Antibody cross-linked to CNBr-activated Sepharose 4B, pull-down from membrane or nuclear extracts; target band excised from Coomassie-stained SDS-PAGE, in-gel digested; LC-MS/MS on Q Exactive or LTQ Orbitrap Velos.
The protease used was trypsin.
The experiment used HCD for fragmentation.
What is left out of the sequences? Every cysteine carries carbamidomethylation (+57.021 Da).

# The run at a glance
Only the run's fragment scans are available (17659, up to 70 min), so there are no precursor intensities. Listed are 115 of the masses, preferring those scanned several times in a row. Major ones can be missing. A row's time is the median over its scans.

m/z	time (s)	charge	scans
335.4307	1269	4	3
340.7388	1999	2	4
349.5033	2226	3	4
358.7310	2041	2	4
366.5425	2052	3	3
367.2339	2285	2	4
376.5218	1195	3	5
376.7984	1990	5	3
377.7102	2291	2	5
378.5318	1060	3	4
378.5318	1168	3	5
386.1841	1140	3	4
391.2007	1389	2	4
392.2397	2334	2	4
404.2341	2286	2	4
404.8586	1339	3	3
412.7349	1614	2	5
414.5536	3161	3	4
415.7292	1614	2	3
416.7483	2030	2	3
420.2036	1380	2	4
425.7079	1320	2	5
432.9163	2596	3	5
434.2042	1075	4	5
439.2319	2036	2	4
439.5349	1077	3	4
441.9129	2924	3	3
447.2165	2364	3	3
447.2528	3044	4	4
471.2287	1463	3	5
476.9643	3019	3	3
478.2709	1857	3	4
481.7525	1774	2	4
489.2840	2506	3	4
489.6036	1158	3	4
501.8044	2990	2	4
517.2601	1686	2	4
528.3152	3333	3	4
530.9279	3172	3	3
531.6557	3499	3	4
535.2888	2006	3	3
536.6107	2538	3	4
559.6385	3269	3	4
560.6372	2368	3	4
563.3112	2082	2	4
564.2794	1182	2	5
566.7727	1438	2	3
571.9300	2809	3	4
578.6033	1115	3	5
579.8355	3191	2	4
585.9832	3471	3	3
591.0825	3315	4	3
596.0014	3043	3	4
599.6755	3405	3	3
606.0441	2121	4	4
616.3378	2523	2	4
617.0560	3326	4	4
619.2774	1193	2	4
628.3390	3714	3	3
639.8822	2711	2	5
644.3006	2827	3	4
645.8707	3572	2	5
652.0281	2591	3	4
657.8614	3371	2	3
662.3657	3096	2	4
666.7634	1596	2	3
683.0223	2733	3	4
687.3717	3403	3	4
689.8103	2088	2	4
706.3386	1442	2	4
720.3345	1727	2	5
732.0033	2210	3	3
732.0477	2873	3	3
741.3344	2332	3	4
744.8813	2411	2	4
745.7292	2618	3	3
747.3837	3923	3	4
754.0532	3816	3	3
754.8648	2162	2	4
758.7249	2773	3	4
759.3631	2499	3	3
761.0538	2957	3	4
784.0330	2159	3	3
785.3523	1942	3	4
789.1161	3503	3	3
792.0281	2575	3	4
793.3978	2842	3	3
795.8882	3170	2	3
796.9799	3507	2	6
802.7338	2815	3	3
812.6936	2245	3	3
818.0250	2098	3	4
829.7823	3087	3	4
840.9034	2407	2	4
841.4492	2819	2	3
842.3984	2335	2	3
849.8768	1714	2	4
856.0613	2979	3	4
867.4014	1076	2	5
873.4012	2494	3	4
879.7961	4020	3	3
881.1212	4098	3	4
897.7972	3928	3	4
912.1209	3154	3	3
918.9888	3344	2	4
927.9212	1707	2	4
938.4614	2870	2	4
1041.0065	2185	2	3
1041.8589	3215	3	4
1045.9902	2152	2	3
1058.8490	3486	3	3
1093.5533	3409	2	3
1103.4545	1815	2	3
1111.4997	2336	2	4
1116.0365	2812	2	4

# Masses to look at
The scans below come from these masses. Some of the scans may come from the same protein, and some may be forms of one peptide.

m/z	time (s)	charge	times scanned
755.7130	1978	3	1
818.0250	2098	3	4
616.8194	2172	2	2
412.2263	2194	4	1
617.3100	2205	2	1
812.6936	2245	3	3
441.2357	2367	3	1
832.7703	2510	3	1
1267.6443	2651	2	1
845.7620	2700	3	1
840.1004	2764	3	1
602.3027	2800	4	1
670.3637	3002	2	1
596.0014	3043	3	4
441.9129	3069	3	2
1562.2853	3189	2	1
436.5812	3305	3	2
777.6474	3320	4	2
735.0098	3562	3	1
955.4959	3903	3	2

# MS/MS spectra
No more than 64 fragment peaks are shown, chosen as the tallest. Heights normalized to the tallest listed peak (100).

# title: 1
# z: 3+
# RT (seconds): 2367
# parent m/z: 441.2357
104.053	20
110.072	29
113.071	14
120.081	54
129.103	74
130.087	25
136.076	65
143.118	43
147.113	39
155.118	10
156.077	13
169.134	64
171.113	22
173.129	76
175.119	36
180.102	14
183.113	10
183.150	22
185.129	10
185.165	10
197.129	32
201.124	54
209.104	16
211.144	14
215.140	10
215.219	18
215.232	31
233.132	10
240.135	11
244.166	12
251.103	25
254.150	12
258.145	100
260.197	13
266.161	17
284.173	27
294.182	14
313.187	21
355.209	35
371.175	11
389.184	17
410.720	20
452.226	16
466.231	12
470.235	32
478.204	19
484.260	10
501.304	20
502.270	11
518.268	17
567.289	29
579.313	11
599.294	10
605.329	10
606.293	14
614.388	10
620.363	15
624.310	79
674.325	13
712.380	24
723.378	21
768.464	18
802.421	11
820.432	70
Matched peaks: {"104.053": "immonium M", "110.072": "immonium H", "129.103": "y1-H2O", "130.087": "y1-NH3", "147.113": "y1", "173.129": "a2", "183.113": "b2-H2O", "201.124": "b2", "240.135": "int. SLG-H2O", "254.150": "int. PVG", "258.145": "int. SLG", "266.161": "y2-H2O", "284.173": "y2", "355.209": "y3", "389.184": "int. SLGM", "410.720": "y8++", "452.226": "y4-H2O", "466.231": "int. PVGPN[+0.9840]", "470.235": "y4", "484.260": "b5-H2O", "502.270": "b5", "567.289": "y5", "624.310": "y6", "723.378": "y7", "820.432": "y8"}
Suggested sequence: ISLGMPVGPN[+0.9840]AHK (prob. 0.98)
Source protein: Splicing factor 3B subunit 2 (SF3B2, Q13435, Homo sapiens)

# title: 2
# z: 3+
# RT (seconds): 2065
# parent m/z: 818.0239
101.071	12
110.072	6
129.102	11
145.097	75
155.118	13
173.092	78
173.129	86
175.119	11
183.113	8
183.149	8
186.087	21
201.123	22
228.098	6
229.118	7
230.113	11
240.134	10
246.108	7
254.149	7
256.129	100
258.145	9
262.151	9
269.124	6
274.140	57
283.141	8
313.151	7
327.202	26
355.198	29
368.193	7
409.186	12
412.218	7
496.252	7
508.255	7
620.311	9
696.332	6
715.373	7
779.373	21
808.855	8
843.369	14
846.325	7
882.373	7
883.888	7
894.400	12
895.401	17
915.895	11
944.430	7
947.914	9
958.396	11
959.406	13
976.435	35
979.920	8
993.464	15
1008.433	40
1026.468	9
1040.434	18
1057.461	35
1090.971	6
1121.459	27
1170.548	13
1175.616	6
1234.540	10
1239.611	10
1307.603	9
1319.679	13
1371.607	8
Matched peaks: {"110.072": "immonium H", "145.097": "a2", "173.092": "b2", "173.129": "int. TV-CO", "175.119": "y1", "183.113": "int. TV-H2O", "186.087": "int. GGA", "201.123": "int. TV", "228.098": "int. GST-H2O", "240.134": "int. TVG-H2O", "246.108": "int. GST", "256.129": "b3-H2O", "258.145": "int. TVG", "262.151": "y2", "274.140": "b3", "355.198": "b4-H2O", "412.218": "b5-H2O", "808.855": "y14++", "843.369": "y7", "882.373": "y15++", "958.396": "y8", "1008.433": "y19-CH4SO++", "1040.434": "y19++", "1121.459": "y9", "1234.540": "y10", "1371.607": "y11"}
Suggested sequence: TATVGGAMM[+15.9949]GSTHIYDM[+31.9898]STVMSR (prob. 0.45); TATVGGAMM[+15.9949]GSTHIYDMSTVM[+31.9898]SR (prob. 0.35)
Source protein: Splicing factor 3B subunit 2 (SF3B2, Q13435, Homo sapiens)

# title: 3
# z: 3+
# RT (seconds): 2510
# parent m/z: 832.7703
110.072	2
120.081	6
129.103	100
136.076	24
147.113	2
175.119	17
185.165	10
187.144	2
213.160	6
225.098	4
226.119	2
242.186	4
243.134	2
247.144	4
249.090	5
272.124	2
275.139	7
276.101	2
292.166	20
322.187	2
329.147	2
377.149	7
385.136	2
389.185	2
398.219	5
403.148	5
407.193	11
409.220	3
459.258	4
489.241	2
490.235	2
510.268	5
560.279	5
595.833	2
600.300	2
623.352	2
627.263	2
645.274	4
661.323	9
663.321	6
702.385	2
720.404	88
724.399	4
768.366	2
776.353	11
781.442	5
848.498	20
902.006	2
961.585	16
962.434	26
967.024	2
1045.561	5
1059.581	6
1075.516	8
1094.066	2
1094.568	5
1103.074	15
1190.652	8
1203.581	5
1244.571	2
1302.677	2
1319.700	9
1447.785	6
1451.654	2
Matched peaks: {"120.081": "immonium F", "136.076": "immonium Y", "175.119": "y1", "242.186": "int. LK", "243.134": "int. EL", "275.139": "b2-NH3", "292.166": "b2", "322.187": "y2", "389.185": "b3-H2O", "403.148": "int. DGTE", "407.193": "b3", "409.220": "y3", "510.268": "y4", "595.833": "y10++", "623.352": "y5", "720.404": "y6", "724.399": "y12++", "768.366": "b13++", "848.498": "y7", "902.006": "y15++", "961.585": "y8", "1045.561": "y18++", "1059.581": "y9-NH3", "1094.066": "y19-H2O++", "1094.568": "y19-NH3++", "1103.074": "y19++", "1190.652": "y10", "1302.677": "y11-NH3", "1319.700": "y11", "1447.785": "y12"}
Suggested sequence: YKDGTELELKENDIKPLTSFR (prob. 0.99)
Source protein: Delta(14)-sterol reductase LBR (LBR, Q14739, Homo sapiens)

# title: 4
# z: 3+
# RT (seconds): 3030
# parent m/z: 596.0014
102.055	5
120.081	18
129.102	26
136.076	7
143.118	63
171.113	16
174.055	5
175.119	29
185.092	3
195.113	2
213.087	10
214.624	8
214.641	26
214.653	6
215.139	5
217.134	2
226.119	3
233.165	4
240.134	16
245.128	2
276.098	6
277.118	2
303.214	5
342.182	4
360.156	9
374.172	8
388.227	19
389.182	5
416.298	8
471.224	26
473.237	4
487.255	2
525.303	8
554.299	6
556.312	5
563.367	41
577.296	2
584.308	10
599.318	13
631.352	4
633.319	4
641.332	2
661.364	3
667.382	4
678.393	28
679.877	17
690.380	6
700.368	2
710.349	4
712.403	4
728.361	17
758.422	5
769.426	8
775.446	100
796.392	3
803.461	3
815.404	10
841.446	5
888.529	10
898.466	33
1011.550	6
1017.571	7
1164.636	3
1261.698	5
Matched peaks: {"102.055": "immonium E", "120.081": "immonium F", "143.118": "a2", "171.113": "b2", "175.119": "y1", "185.092": "int. PD-CO", "195.113": "int. PP", "213.087": "int. PD", "217.134": "int. PF-CO", "245.128": "int. PF", "277.118": "int. FE", "303.214": "y2", "342.182": "int. PPF", "360.156": "int. PDF", "374.172": "int. PFE", "388.227": "y6++", "416.298": "y3", "471.224": "int. PPFE", "473.237": "int. LPDF", "487.255": "int. PFEL", "525.303": "b5", "563.367": "y4", "584.308": "int. PPFEL", "631.352": "y10++", "661.364": "y5-NH3", "678.393": "y5", "679.877": "y11++", "758.422": "y6-NH3", "769.426": "b7", "775.446": "y6", "888.529": "y7", "898.466": "b8", "1011.550": "b9", "1017.571": "y8", "1164.636": "y9", "1261.698": "y10"}
Suggested sequence: GIEKPPFELPDFIKR (prob. 0.99)
Source protein: Splicing factor 3B subunit 2 (SF3B2, Q13435, Homo sapiens)

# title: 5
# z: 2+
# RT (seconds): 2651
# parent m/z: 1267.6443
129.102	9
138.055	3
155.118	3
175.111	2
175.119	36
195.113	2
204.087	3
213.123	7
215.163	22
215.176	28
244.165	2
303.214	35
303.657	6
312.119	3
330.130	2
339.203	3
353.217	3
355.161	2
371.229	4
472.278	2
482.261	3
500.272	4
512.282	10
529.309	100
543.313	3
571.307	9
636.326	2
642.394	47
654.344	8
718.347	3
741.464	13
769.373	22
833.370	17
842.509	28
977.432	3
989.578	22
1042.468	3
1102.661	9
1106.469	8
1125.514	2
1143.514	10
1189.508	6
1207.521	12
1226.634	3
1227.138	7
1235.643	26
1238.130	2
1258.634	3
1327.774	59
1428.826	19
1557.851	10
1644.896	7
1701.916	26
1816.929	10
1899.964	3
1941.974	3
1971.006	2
Matched peaks: {"175.119": "y1", "303.214": "y2", "312.119": "int. EEA-H2O", "330.130": "int. EEA", "339.203": "int. PQL", "353.217": "b3-H2O", "371.229": "b3", "472.278": "a4", "482.261": "b4-H2O", "500.272": "b4", "512.282": "y4-NH3", "529.309": "y4", "543.313": "a5", "571.307": "b5", "642.394": "y5", "654.344": "b6-CH4SO", "718.347": "b6", "741.464": "y6", "769.373": "b7-CH4SO", "833.370": "b7", "842.509": "y7", "977.432": "b9", "989.578": "y8", "1042.468": "b10-CH4SO", "1102.661": "y9", "1106.469": "b10", "1143.514": "b11-CH4SO", "1189.508": "b11-H2O", "1207.521": "b11", "1235.643": "parent-CH4SO++", "1258.634": "parent-H2O++", "1327.774": "y11", "1428.826": "y12", "1557.851": "y13", "1644.896": "y14", "1701.916": "y15", "1816.929": "y16", "1941.974": "b18-CH4SO"}
Suggested sequence: KIEEAM[+15.9949]DGSETPQLFTVLPEKR (prob. 0.99)
Source protein: Splicing factor 3B subunit 2 (SF3B2, Q13435, Homo sapiens)

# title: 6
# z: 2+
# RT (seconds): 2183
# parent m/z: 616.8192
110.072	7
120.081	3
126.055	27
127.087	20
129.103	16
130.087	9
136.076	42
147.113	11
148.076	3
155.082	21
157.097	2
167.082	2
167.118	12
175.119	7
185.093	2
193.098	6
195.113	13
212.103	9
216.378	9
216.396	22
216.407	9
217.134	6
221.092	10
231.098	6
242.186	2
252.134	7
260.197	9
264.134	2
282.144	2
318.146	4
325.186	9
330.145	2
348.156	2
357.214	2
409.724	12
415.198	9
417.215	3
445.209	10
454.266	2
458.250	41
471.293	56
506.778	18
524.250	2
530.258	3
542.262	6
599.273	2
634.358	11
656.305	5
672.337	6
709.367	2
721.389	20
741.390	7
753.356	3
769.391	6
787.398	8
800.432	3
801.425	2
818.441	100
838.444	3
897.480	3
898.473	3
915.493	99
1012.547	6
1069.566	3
Matched peaks: {"127.087": "int. GP-CO", "129.103": "y1-H2O", "130.087": "y1-NH3", "136.076": "immonium Y", "147.113": "y1", "155.082": "int. GP", "157.097": "int. PS-CO", "167.082": "int. PS-H2O", "167.118": "int. PP-CO", "185.093": "int. PS", "193.098": "a2", "195.113": "int. PP", "212.103": "int. PN", "221.092": "b2", "242.186": "y2-H2O", "252.134": "int. GPP", "260.197": "y2", "264.134": "int. PPS-H2O", "282.144": "int. PPS", "318.146": "b3", "325.186": "int. PNL", "330.145": "int. PSY-H2O", "348.156": "int. PSY", "357.214": "y3-NH3", "409.724": "y7++", "415.198": "b4", "445.209": "int. PPSY", "454.266": "y4-NH3", "458.250": "y8++", "471.293": "y4", "506.778": "y9++", "542.262": "int. PPPSY", "634.358": "y5", "656.305": "int. PPSYPN", "672.337": "int. PSYPNL", "721.389": "y6", "800.432": "y7-H2O", "818.441": "y7", "897.480": "y8-H2O", "898.473": "y8-NH3", "915.493": "y8", "1012.547": "y9", "1069.566": "y10"}
Suggested sequence: YGPPPSYPNLK (prob. 0.99)
Source protein: Splicing factor 3B subunit 2 (SF3B2, Q13435, Homo sapiens)

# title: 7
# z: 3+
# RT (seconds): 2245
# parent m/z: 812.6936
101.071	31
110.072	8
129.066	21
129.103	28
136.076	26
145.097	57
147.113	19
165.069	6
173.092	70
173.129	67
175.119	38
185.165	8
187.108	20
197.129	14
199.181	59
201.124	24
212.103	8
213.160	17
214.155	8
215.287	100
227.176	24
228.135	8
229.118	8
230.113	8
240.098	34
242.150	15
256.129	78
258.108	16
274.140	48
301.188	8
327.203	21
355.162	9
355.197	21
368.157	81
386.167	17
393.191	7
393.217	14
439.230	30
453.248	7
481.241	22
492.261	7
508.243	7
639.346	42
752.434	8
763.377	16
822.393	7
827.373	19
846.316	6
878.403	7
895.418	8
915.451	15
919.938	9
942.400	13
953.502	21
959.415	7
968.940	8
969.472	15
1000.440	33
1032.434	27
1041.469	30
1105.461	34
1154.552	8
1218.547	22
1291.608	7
Matched peaks: {"110.072": "immonium H", "136.076": "immonium Y", "145.097": "a2", "173.092": "b2", "175.119": "y1", "256.129": "b3-H2O", "274.140": "b3", "355.197": "b4-H2O", "393.191": "y3", "439.230": "int. STHI", "492.261": "y4", "763.377": "y7-CH4SO", "827.373": "y7", "878.403": "y8-CH4SO", "942.400": "y8", "1000.440": "y19-CH4SO++", "1032.434": "y19++", "1041.469": "y9-CH4SO", "1105.461": "y9", "1154.552": "y10-CH4SO", "1291.608": "y11-CH4SO"}
Suggested sequence: TATVGGAM[+15.9949]MGSTHIYDM[+15.9949]STVMSR (prob. 0.45); TATVGGAMM[+15.9949]GSTHIYDM[+15.9949]STVMSR (prob. 0.40)
Source protein: Splicing factor 3B subunit 2 (SF3B2, Q13435, Homo sapiens)

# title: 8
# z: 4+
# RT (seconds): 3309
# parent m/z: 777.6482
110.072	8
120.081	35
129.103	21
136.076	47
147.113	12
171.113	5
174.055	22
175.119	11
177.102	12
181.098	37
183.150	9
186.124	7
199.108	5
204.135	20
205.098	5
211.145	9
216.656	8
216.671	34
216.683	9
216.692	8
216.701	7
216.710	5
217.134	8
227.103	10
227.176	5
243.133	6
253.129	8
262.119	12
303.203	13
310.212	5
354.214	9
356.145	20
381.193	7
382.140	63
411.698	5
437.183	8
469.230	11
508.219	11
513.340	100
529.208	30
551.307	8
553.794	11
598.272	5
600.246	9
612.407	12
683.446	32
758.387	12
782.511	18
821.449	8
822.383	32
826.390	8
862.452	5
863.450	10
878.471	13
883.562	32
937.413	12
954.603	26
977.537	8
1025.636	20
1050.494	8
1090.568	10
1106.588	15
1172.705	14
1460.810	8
Matched peaks: {"129.103": "y1-H2O", "147.113": "y1", "186.124": "b2", "217.134": "b5-H2O++", "253.129": "y4-H2O++", "354.214": "b4", "411.698": "y7++", "553.794": "b11++", "758.387": "y7-CH4SO", "821.449": "b8", "822.383": "y7", "878.471": "b9", "937.413": "y8", "977.537": "b10", "1050.494": "y9", "1106.588": "b11", "1460.810": "b15"}
Suggested sequence: KGPAPELQGVEVALAPEELELDPMAM[+15.9949]TQK (prob. 0.55); KGPAPELQGVEVALAPEELELDPM[+15.9949]AMTQK (prob. 0.30)
Source protein: Splicing factor 3B subunit 2 (SF3B2, Q13435, Homo sapiens)

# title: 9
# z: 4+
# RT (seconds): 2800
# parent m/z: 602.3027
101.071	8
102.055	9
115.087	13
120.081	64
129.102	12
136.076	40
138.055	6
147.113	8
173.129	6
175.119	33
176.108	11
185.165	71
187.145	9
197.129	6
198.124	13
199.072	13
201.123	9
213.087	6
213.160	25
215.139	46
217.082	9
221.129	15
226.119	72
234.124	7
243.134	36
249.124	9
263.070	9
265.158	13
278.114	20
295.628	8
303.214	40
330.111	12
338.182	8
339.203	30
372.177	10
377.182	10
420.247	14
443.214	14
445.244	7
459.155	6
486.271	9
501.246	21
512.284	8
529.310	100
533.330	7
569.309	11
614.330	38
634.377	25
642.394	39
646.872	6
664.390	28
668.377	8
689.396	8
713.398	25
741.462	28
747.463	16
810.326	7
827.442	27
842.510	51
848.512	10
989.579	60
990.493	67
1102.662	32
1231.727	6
Compared with scan 5, the neutral mass is about 128.09 Da lighter. The peaks in common include scan 5's y1, y2, y4, y5, y6, y7, y8 and y9. Moved by the same mass: scan 5's b3 to 243.134 (b2 here), b4 to 372.177 (b3 here), b5 to 443.214 (b4 here).
Matched peaks: {"101.071": "immonium Q", "102.055": "immonium E", "120.081": "immonium F", "173.129": "int. TV-CO", "175.119": "y1", "198.124": "int. PQ-CO", "199.072": "int. SE-H2O", "201.123": "int. TV", "215.139": "a2", "217.082": "int. SE", "221.129": "int. FT-CO", "226.119": "int. PQ", "243.134": "b2", "249.124": "int. FT", "263.070": "int. M[+15.9949]D", "265.158": "y4++", "303.214": "y2", "339.203": "int. PQL", "372.177": "b3", "443.214": "b4", "486.271": "int. PQLF", "512.284": "y4-NH3", "529.310": "y4", "642.394": "y5", "664.390": "y11++", "741.462": "y6", "842.510": "y7", "989.579": "y8", "1102.662": "y9"}
Suggested sequence: IEEAM[+15.9949]DGSETPQLFTVLPEKR (prob. 0.99)
Source protein: Splicing factor 3B subunit 2 (SF3B2, Q13435, Homo sapiens)
Further peaks fit a co-eluting peptide: LVYNVLYYR, 2+, precursor 601.83. Ions: b2 213.160, y2 338.182, y3 501.246, y4 614.330, y5 713.398, y6 827.442

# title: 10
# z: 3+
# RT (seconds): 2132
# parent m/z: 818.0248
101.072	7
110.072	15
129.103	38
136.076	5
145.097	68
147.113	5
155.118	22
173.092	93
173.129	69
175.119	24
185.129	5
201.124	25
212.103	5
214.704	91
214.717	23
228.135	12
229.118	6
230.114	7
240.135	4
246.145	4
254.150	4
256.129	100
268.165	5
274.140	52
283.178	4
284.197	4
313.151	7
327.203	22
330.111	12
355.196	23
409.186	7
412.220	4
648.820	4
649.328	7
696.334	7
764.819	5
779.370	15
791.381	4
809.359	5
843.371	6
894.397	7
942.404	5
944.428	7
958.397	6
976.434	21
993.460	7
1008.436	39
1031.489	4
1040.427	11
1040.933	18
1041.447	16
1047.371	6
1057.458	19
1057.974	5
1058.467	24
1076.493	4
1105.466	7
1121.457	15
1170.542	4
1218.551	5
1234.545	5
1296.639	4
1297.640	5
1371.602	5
Matched peaks: {"110.072": "immonium H", "136.076": "immonium Y", "145.097": "a2", "173.092": "b2", "173.129": "int. TV-CO", "175.119": "y1", "201.124": "int. TV", "246.145": "a3", "256.129": "b3-H2O", "274.140": "b3", "355.196": "b4-H2O", "412.220": "b5-H2O", "843.371": "y7", "958.397": "y8", "1008.436": "y19-CH4SO++", "1040.427": "y19++", "1040.933": "y19++ M+1", "1121.457": "y9", "1234.545": "y10", "1371.602": "y11"}
Suggested sequence: TATVGGAM[+15.9949]MGSTHIYDM[+31.9898]STVMSR (prob. 0.20); TATVGGAM[+15.9949]MGSTHIYDMSTVM[+31.9898]SR (prob. 0.10); TATVGGAMM[+15.9949]GSTHIYDMSTVM[+31.9898]SR (prob. 0.10)
Source protein: Splicing factor 3B subunit 2 (SF3B2, Q13435, Homo sapiens), if the peptide is right

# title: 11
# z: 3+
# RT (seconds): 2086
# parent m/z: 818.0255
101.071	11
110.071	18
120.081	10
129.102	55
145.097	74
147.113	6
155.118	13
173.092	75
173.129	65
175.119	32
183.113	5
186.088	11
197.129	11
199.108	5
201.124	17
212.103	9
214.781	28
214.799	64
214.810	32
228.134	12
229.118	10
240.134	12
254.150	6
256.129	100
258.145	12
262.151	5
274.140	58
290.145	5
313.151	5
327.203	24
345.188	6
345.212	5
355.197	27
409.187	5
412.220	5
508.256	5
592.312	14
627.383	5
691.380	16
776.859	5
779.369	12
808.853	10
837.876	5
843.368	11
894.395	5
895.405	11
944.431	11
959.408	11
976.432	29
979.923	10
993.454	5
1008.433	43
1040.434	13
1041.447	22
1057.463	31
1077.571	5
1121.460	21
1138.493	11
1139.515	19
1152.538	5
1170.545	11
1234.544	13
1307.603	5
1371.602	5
Matched peaks: {"110.071": "immonium H", "145.097": "a2", "173.092": "b2", "175.119": "y1", "186.088": "int. GGA", "240.134": "int. TVG-H2O", "256.129": "b3-H2O", "258.145": "int. TVG", "262.151": "y2", "274.140": "b3", "355.197": "b4-H2O", "412.220": "b5-H2O", "808.853": "y14++", "843.368": "y7", "1008.433": "y19-CH4SO++", "1040.434": "y19++", "1121.460": "y9", "1234.544": "y10", "1371.602": "y11"}
Suggested sequence: TATVGGAM[+15.9949]MGSTHIYDM[+31.9898]STVMSR (prob. 0.50); TATVGGAM[+15.9949]MGSTHIYDMSTVM[+31.9898]SR (prob. 0.20); TATVGGAMM[+15.9949]GSTHIYDMSTVM[+31.9898]SR (prob. 0.15)
Source protein: Splicing factor 3B subunit 2 (SF3B2, Q13435, Homo sapiens)

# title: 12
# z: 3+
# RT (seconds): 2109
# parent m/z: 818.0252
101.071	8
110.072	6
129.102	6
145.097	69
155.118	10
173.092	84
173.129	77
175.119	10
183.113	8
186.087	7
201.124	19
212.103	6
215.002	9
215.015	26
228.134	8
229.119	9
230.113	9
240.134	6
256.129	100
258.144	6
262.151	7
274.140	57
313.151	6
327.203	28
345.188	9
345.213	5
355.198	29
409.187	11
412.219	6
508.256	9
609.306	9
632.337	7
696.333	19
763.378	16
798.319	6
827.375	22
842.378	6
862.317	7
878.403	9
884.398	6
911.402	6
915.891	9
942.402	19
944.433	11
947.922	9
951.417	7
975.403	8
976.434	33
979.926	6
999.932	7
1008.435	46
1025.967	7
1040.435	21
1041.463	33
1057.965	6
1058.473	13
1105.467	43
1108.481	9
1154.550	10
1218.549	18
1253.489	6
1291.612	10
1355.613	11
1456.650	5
Matched peaks: {"110.072": "immonium H", "145.097": "a2", "173.092": "b2", "173.129": "int. TV-CO", "175.119": "y1", "183.113": "int. TV-H2O", "186.087": "int. GGA", "201.124": "int. TV", "240.134": "int. TVG-H2O", "256.129": "b3-H2O", "258.144": "int. TVG", "262.151": "y2", "274.140": "b3", "345.188": "y3-CH4SO", "355.198": "b4-H2O", "409.187": "y3", "412.219": "b5-H2O", "508.256": "y4", "609.306": "y5", "632.337": "y6-CH4SO", "696.333": "y6", "763.378": "y7-CH4SO", "827.375": "y7", "878.403": "y8-CH4SO", "942.402": "y8", "1008.435": "y19-CH4SO++", "1040.435": "y19++", "1041.463": "y9-CH4SO", "1105.467": "y9", "1154.550": "y10-CH4SO", "1218.549": "y10", "1291.612": "y11-CH4SO", "1355.613": "y11", "1456.650": "y12"}
Suggested sequence: TATVGGAM[+31.9898]MGSTHIYDMSTVM[+15.9949]SR (prob. 0.45); TATVGGAMM[+31.9898]GSTHIYDMSTVM[+15.9949]SR (prob. 0.40)
Source protein: Splicing factor 3B subunit 2 (SF3B2, Q13435, Homo sapiens)

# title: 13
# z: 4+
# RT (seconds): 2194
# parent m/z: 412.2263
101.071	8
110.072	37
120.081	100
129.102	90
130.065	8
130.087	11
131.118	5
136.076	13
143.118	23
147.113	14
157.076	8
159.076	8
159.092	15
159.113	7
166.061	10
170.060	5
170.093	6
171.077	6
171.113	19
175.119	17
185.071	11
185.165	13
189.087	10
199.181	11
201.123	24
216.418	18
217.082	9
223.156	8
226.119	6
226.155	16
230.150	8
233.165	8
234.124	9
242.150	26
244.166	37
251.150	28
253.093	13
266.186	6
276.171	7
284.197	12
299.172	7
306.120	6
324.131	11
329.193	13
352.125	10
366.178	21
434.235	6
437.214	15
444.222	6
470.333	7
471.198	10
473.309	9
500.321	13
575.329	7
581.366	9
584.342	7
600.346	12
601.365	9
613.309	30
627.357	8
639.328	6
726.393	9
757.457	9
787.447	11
Matched peaks: {"101.071": "immonium Q", "110.072": "immonium H", "120.081": "immonium F", "129.102": "y1-H2O", "130.087": "y1-NH3", "147.113": "y1", "159.092": "immonium W", "223.156": "a2", "226.155": "y2-H2O", "244.166": "y2", "251.150": "b2", "324.131": "int. HDA", "366.178": "b3", "437.214": "b4", "471.198": "int. HDAF", "473.309": "y4", "584.342": "y5-NH3", "601.365": "y5", "787.447": "y6"}
Suggested sequence: LHDAFFKWQTKPK (prob. 0.99)
Source protein: Splicing factor 3B subunit 2 (SF3B2, Q13435, Homo sapiens)

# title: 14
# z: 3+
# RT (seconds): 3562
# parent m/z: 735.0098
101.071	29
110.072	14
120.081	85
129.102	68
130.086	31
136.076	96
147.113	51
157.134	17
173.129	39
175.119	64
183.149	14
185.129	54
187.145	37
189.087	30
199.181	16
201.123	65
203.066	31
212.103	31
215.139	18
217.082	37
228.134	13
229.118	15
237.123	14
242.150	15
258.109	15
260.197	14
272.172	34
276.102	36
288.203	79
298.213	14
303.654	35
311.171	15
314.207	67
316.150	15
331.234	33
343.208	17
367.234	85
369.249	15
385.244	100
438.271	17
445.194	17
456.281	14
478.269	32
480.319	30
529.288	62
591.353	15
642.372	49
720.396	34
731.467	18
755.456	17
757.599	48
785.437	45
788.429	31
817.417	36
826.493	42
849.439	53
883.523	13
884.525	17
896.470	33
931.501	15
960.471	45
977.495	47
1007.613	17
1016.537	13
Matched peaks: {"101.071": "immonium Q", "129.102": "y1-H2O", "130.086": "y1-NH3", "136.076": "immonium Y", "147.113": "y1", "203.066": "b2", "260.197": "y2", "314.207": "y3-NH3", "316.150": "b3", "331.234": "y3", "445.194": "b4", "478.269": "y4", "591.353": "y5", "720.396": "y6", "785.437": "y7-CH4SO", "849.439": "y7", "960.471": "y8-NH3", "977.495": "y8"}
Suggested sequence: SDLEM[+15.9949]QYETLQEELM[+15.9949]ALK (prob. 0.99)
Source protein: Keratin, type I cytoskeletal 9 (KRT9, P35527, Homo sapiens) (or a close relative), a common contaminant

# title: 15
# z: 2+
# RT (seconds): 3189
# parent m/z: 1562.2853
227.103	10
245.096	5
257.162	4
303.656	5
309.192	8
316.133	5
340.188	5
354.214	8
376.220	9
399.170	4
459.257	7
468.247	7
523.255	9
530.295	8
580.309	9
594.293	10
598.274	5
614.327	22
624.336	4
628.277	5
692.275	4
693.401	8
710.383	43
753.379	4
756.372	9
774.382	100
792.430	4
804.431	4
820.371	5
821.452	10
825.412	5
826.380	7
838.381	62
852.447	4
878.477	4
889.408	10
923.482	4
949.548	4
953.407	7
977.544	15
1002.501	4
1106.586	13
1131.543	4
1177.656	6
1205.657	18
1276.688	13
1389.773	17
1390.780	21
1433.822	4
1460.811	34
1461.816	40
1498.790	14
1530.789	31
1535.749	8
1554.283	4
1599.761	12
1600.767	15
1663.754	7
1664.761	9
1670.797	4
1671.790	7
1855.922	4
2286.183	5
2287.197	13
Matched peaks: {"257.162": "y2-H2O", "316.133": "int. PM[+15.9949]A", "340.188": "int. PEL", "354.214": "b4", "376.220": "y3", "459.257": "y4-CH4SO", "468.247": "int. PELQ", "523.255": "y4", "530.295": "y5-CH4SO", "580.309": "b6", "594.293": "y5", "598.274": "int. PEELE", "624.336": "int. PELQGV", "692.275": "int. PM[+15.9949]AM[+15.9949]TQ", "693.401": "b7", "774.382": "y7-CH4SO", "804.431": "b8-NH3", "820.371": "y7-H2O", "821.452": "b8", "838.381": "y7", "878.477": "b9", "889.408": "y8-CH4SO", "949.548": "a10", "953.407": "y8", "977.544": "b10", "1002.501": "y9-CH4SO", "1106.586": "b11", "1131.543": "y10-CH4SO", "1177.656": "a12", "1205.657": "b12", "1276.688": "b13", "1389.773": "b14", "1390.780": "b14 M+1", "1460.811": "b15", "1461.816": "b15 M+1", "1599.761": "y14-CH4SO", "1600.767": "y14-CH4SO M+1", "1663.754": "y14", "1664.761": "y14 M+1", "1670.797": "y15-CH4SO", "1671.790": "y15-CH4SO M+1", "2286.183": "b22", "2287.197": "b22 M+1"}
Suggested sequence: KGPAPELQGVEVALAPEELELDPM[+15.9949]AM[+15.9949]TQK (prob. 0.99)
Source protein: Splicing factor 3B subunit 2 (SF3B2, Q13435, Homo sapiens)

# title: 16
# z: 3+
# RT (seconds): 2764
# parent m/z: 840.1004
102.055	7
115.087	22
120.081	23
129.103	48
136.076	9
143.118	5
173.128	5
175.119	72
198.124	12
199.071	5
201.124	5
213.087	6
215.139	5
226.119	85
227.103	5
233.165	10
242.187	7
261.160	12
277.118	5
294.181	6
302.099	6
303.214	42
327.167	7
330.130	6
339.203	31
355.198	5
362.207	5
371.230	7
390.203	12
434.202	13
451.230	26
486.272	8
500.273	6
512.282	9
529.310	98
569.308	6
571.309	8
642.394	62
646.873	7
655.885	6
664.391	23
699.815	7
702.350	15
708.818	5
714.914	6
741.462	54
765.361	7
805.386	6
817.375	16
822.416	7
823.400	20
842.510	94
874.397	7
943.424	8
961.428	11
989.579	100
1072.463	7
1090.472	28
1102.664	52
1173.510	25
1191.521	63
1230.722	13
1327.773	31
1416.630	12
Relative to scan 5, this peptide measures about 15.99 Da lighter. Recurring here: scan 5's y2, y4, y5, y6, y7, y8, y9 and y11. Shifted by that mass: scan 5's b6 to 702.350, b7 to 817.375, b9 to 961.428, b10 to 1090.472, b11 to 1191.521.
Matched peaks: {"102.055": "immonium E", "120.081": "immonium F", "173.128": "int. TV-CO", "175.119": "y1", "198.124": "int. PQ-CO", "201.124": "int. TV", "226.119": "int. PQ", "227.103": "int. PE", "233.165": "int. LF-CO", "242.187": "b2", "261.160": "int. LF", "303.214": "y2", "327.167": "int. TPQ", "330.130": "int. EEA", "339.203": "int. PQL", "355.198": "int. PEK", "362.207": "int. LFT", "371.230": "b3", "486.272": "int. PQLF", "500.273": "b4", "512.282": "y4-NH3", "529.310": "y4", "571.309": "b5", "642.394": "y5", "664.391": "y11++", "699.815": "b13-H2O++", "702.350": "b6", "708.818": "b13++", "714.914": "y12++", "741.462": "y6", "765.361": "b14++", "817.375": "b7", "842.510": "y7", "874.397": "b8", "943.424": "b9-H2O", "961.428": "b9", "989.579": "y8", "1072.463": "b10-H2O", "1090.472": "b10", "1102.664": "y9", "1173.510": "b11-H2O", "1191.521": "b11", "1230.722": "y10", "1327.773": "y11", "1416.630": "b13"}
Suggested sequence: KIEEAMDGSETPQLFTVLPEKR (prob. 0.99)
Source protein: Splicing factor 3B subunit 2 (SF3B2, Q13435, Homo sapiens)

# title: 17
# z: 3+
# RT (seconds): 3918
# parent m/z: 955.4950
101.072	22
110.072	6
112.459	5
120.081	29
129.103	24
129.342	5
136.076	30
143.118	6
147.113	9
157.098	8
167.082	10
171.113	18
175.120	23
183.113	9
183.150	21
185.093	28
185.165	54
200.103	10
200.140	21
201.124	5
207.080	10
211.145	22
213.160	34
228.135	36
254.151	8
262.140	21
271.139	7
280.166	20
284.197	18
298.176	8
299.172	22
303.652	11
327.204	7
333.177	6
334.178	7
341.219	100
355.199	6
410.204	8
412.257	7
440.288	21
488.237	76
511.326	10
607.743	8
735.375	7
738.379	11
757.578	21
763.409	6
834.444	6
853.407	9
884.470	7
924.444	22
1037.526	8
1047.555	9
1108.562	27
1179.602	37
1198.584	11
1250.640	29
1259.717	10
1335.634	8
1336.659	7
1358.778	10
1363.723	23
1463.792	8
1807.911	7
Matched peaks: {"101.072": "immonium Q", "110.072": "immonium H", "129.103": "y1-H2O", "143.118": "int. VA-CO", "147.113": "y1", "171.113": "int. VA", "183.113": "int. SL-H2O", "183.150": "int. LP-CO", "185.165": "a2", "200.103": "int. AQ", "200.140": "int. VQ-CO", "201.124": "int. SL", "211.145": "int. LP", "213.160": "b2", "228.135": "int. VQ", "262.140": "y2", "271.139": "int. AQA", "284.197": "int. VLA", "299.172": "int. QVA", "327.204": "int. VQV", "341.219": "b3", "440.288": "b4", "488.237": "y4", "511.326": "b5", "738.379": "y6", "853.407": "y7", "924.444": "y8", "1037.526": "y9", "1108.562": "y10", "1179.602": "y11", "1250.640": "y12", "1363.723": "y13", "1807.911": "y17"}
Suggested sequence: IVQVAQAM[+15.9949]SLTEDVLAAALADHLPEDK (prob. 0.99)
Source protein: GPI-anchor transamidase component PIGS (PIGS, Q96S52, Homo sapiens)

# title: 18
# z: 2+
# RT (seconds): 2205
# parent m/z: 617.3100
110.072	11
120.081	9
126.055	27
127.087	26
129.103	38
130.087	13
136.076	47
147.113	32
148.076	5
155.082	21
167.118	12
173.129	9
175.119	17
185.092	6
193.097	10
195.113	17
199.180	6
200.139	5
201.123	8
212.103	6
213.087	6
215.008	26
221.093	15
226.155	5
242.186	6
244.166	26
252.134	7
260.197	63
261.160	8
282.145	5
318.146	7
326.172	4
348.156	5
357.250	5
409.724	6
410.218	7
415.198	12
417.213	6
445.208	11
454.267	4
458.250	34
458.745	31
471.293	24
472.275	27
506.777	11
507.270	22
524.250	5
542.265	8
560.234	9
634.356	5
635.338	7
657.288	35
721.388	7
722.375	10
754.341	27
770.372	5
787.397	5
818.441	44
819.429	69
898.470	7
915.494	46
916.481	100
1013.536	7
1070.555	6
Relative to scan 6, this peptide measures about 0.98 Da heavier. Recurring here: scan 6's b2, b3, b4, y1 and y2. Moved by the same mass, divided by the ion's charge: that scan's y4 to 472.275, y5 to 635.338, y6 to 722.375, y7 to 819.429, y7++ to 410.218.
Matched peaks: {"127.087": "int. GP-CO", "129.103": "y1-H2O", "130.087": "y1-NH3", "136.076": "immonium Y", "147.113": "y1", "155.082": "int. GP", "167.118": "int. PP-CO", "185.092": "int. PS", "193.097": "a2", "195.113": "int. PP", "213.087": "int. PN[+0.9840]", "221.093": "b2", "242.186": "y2-H2O", "252.134": "int. GPP", "260.197": "y2", "282.145": "int. PPS", "318.146": "b3", "326.172": "int. PN[+0.9840]L", "348.156": "int. PSY", "410.218": "y7++", "415.198": "b4", "445.208": "int. PPSY", "454.267": "y4-H2O", "458.745": "y8++", "472.275": "y4", "507.270": "y9++", "542.265": "int. PPPSY", "560.234": "int. PSYPN[+0.9840]", "635.338": "y5", "657.288": "int. PPSYPN[+0.9840]", "722.375": "y6", "819.429": "y7", "898.470": "y8-H2O", "916.481": "y8", "1013.536": "y9", "1070.555": "y10"}
Suggested sequence: YGPPPSYPN[+0.9840]LK (prob. 0.95)
Source protein: Splicing factor 3B subunit 2 (SF3B2, Q13435, Homo sapiens)

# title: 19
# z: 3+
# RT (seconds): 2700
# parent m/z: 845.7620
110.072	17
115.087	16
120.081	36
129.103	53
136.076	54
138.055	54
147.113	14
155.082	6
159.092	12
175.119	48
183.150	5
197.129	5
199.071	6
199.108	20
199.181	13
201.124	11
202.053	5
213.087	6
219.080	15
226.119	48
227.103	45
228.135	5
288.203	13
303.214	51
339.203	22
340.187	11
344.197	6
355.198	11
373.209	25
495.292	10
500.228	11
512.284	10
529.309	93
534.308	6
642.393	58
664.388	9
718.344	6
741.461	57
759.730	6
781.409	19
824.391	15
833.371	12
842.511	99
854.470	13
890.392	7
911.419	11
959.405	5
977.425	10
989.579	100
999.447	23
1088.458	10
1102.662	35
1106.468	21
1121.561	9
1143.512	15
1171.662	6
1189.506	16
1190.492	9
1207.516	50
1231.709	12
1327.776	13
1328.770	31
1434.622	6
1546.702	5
Matched peaks: {"120.081": "immonium F", "175.119": "y1", "199.108": "int. TP", "201.124": "int. TV", "219.080": "int. AM[+15.9949]", "226.119": "int. PQ", "227.103": "int. PE", "303.214": "y2", "339.203": "int. PQL", "340.187": "int. LPE", "355.198": "int. PEK", "495.292": "y8++", "512.284": "y4-NH3", "529.309": "y4", "642.393": "y5", "664.388": "y11++", "718.344": "b6", "741.461": "y6", "833.371": "b7", "842.511": "y7", "890.392": "b8", "977.425": "b9", "989.579": "y8", "1088.458": "b10-H2O", "1102.662": "y9", "1106.468": "b10", "1143.512": "b11-CH4SO", "1189.506": "b11-H2O", "1190.492": "b11-NH3", "1207.516": "b11", "1327.776": "y11", "1328.770": "y11 M+1"}
Suggested sequence: KIEEAM[+15.9949]DGSETPQLFTVLPEKR at M+1 (prob. 0.80); KIEEAM[+15.9949]DGSETPQ[+0.9840]LFTVLPEKR (prob. 0.10)
Source protein: Splicing factor 3B subunit 2 (SF3B2, Q13435, Homo sapiens)

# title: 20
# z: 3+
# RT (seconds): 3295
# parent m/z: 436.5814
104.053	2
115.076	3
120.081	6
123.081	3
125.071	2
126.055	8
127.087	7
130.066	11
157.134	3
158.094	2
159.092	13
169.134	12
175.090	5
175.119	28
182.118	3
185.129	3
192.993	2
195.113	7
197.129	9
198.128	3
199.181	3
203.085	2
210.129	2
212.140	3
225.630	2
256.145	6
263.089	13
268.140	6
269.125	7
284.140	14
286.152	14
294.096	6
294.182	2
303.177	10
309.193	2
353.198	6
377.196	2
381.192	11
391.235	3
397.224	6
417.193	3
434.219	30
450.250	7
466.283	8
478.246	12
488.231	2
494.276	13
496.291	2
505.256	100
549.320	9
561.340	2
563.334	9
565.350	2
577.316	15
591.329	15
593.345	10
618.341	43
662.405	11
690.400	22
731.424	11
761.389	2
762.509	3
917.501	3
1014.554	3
Matched peaks: {"104.053": "immonium M", "157.134": "int. IA-CO", "158.094": "y1-NH3", "159.092": "immonium W", "169.134": "a2", "175.090": "int. AM-CO", "175.119": "y1", "185.129": "int. IA", "195.113": "int. PP", "197.129": "b2", "203.085": "int. AM", "256.145": "int. PW-CO", "284.140": "int. PW", "286.152": "y2-NH3", "294.182": "b3", "303.177": "y2", "381.192": "int. PPW", "391.235": "b4", "397.224": "int. PWL", "417.193": "y3-NH3", "434.219": "y3", "478.246": "int. PPPW", "488.231": "y4-NH3", "494.276": "int. PPWL", "505.256": "y4", "549.320": "a5", "577.316": "b5", "591.329": "int. PPPWL", "618.341": "y5", "662.405": "a6", "690.400": "b6", "731.424": "y6", "917.501": "y7", "1014.554": "y8"}
Suggested sequence: VPPPWLIAMQR (prob. 0.99)
Source protein: Splicing factor 3B subunit 2 (SF3B2, Q13435, Homo sapiens)

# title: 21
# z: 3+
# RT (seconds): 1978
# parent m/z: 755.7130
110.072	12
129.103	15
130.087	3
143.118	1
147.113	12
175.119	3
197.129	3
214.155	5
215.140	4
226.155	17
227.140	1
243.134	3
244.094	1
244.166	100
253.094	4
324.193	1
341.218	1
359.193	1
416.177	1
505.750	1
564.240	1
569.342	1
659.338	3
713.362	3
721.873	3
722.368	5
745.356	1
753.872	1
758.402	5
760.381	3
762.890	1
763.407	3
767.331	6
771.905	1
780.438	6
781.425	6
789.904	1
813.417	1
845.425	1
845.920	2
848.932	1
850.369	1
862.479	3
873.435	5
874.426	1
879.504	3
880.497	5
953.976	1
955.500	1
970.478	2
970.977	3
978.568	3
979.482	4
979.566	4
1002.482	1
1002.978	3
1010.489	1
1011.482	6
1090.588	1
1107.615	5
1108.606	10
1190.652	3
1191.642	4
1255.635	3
Matched peaks: {"110.072": "immonium H", "129.103": "y1-H2O", "130.087": "y1-NH3", "147.113": "y1", "215.140": "a2", "226.155": "y2-H2O", "227.140": "y2-NH3", "243.134": "b2", "244.094": "int. QD", "244.166": "y2", "253.094": "int. HD", "324.193": "b3-H2O", "359.193": "y3", "416.177": "int. TAQD", "505.750": "y9++", "569.342": "b5", "659.338": "y6", "745.356": "b13-H2O++", "758.402": "y7", "763.407": "b7-H2O", "781.425": "b7", "845.425": "b15-H2O++", "845.920": "b15-NH3++", "862.479": "b8-H2O", "873.435": "y8", "880.497": "b8", "953.976": "b17++", "979.566": "b9", "1002.482": "b18-H2O++", "1002.978": "b18-NH3++", "1010.489": "y9", "1011.482": "b18++", "1090.588": "b10-H2O", "1108.606": "b10", "1191.642": "b11-CH4SO", "1255.635": "b11"}
Suggested sequence: Q[+0.9840]LVARPDVVEM[+15.9949]HDVTAQDPK (prob. 0.90)
Source protein: Splicing factor 3B subunit 2 (SF3B2, Q13435, Homo sapiens)

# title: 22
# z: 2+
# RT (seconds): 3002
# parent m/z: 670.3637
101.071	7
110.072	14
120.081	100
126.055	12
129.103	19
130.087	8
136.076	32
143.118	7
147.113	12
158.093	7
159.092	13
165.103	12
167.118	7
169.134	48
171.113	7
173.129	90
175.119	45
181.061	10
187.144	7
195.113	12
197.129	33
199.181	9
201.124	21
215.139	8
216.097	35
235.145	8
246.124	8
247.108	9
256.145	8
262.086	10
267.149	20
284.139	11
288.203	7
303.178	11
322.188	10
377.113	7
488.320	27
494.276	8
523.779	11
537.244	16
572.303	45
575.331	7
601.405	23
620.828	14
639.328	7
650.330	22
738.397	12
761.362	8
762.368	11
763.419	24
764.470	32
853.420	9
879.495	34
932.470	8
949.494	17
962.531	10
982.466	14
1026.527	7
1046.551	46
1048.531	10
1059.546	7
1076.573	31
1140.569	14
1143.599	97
Relative to scan 20, this peptide measures about 31.99 Da heavier. The peaks in common include that scan's b2, y1 and y2. Shifted by that mass: that scan's y4 to 537.244, y5 to 650.330, y6 to 763.419, y7 to 949.494, y8 to 1046.551.
Matched peaks: {"101.071": "immonium Q", "158.093": "y1-NH3", "159.092": "immonium W", "169.134": "a2", "175.119": "y1", "197.129": "b2", "303.178": "y2", "494.276": "int. PPWL", "523.779": "y8++", "537.244": "y4", "572.303": "y9++", "620.828": "y10++", "650.330": "y5", "763.419": "y6", "932.470": "y7-NH3", "949.494": "y7", "1046.551": "y8", "1143.599": "y9"}
Suggested sequence: VPPPWLIAM[+31.9898]QR (prob. 0.90)
Source protein: Splicing factor 3B subunit 2 (SF3B2, Q13435, Homo sapiens)

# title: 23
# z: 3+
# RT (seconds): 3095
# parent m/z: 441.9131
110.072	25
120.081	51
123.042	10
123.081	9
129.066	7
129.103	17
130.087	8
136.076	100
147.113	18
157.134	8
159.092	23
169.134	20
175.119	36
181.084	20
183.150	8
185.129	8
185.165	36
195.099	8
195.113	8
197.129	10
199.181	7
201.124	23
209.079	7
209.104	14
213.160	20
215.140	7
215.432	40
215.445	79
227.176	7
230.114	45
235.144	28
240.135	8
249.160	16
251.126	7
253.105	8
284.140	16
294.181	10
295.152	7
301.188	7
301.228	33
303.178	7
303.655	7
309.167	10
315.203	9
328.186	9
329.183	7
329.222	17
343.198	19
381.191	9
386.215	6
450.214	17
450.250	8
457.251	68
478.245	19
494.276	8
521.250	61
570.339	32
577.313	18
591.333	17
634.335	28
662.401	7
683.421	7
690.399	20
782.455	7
Relative to scan 20, this peptide measures about 16.00 Da heavier. Recurring here: that scan's b2, b3, b5, b6, y1 and y2. Shifted by that mass: that scan's y3 to 450.214, y4 to 521.250, y5 to 634.335.
Matched peaks: {"159.092": "immonium W", "169.134": "a2", "175.119": "y1", "197.129": "b2", "294.181": "b3", "303.178": "y2", "381.191": "int. PPW", "386.215": "y3-CH4SO", "450.214": "y3", "457.251": "y4-CH4SO", "478.245": "int. PPPW", "494.276": "int. PPWL", "521.250": "y4", "570.339": "y5-CH4SO", "577.313": "b5", "591.333": "int. PPPWL", "634.335": "y5", "662.401": "a6", "683.421": "y6-CH4SO", "690.399": "b6"}
Suggested sequence: VPPPWLIAM[+15.9949]QR (prob. 0.99)
Source protein: Splicing factor 3B subunit 2 (SF3B2, Q13435, Homo sapiens)

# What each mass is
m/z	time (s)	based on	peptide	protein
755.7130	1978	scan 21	Q[+0.9840]LVARPDVVEM[+15.9949]HDVTAQDPK	SF3B2
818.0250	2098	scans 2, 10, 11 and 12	TATVGGAM[+15.9949]MGSTHIYDM[+31.9898]STVMSR (site uncertain)	SF3B2
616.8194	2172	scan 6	YGPPPSYPNLK	SF3B2
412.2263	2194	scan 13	LHDAFFKWQTKPK	SF3B2
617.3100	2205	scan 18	YGPPPSYPN[+0.9840]LK	SF3B2
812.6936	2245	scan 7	TATVGGAM[+15.9949]MGSTHIYDM[+15.9949]STVMSR (site uncertain)	SF3B2
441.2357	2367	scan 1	ISLGMPVGPN[+0.9840]AHK	SF3B2
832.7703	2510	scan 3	YKDGTELELKENDIKPLTSFR	LBR
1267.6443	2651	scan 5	KIEEAM[+15.9949]DGSETPQLFTVLPEKR	SF3B2
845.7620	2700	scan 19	KIEEAM[+15.9949]DGSETPQLFTVLPEKR at M+1 (uncertain)	SF3B2
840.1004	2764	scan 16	KIEEAMDGSETPQLFTVLPEKR	SF3B2
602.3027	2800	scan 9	IEEAM[+15.9949]DGSETPQLFTVLPEKR	SF3B2
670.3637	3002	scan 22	VPPPWLIAM[+31.9898]QR	SF3B2
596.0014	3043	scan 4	GIEKPPFELPDFIKR	SF3B2
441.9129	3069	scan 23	VPPPWLIAM[+15.9949]QR	SF3B2
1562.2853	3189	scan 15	KGPAPELQGVEVALAPEELELDPM[+15.9949]AM[+15.9949]TQK	SF3B2
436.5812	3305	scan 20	VPPPWLIAMQR	SF3B2
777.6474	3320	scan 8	KGPAPELQGVEVALAPEELELDPMAM[+15.9949]TQK (site uncertain)	SF3B2
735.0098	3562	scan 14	SDLEM[+15.9949]QYETLQEELM[+15.9949]ALK	KRT9 of Homo sapiens (or a close relative), a contaminant
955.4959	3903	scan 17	IVQVAQAM[+15.9949]SLTEDVLAAALADHLPEDK	PIGS

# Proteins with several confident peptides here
- Scans 1, 2, 4, 5, 6, 7, 8, 9, 11, 12, 13, 15, 16, 18, 19, 20, 21, 22 and 23: 10 peptides of Splicing factor 3B subunit 2 (SF3B2, Q13435, Homo sapiens). These scans cover residues 467-486, 516-530, 571-583, 615-649 and 770-843 of its 895 residues. Scan 10 may belong here too.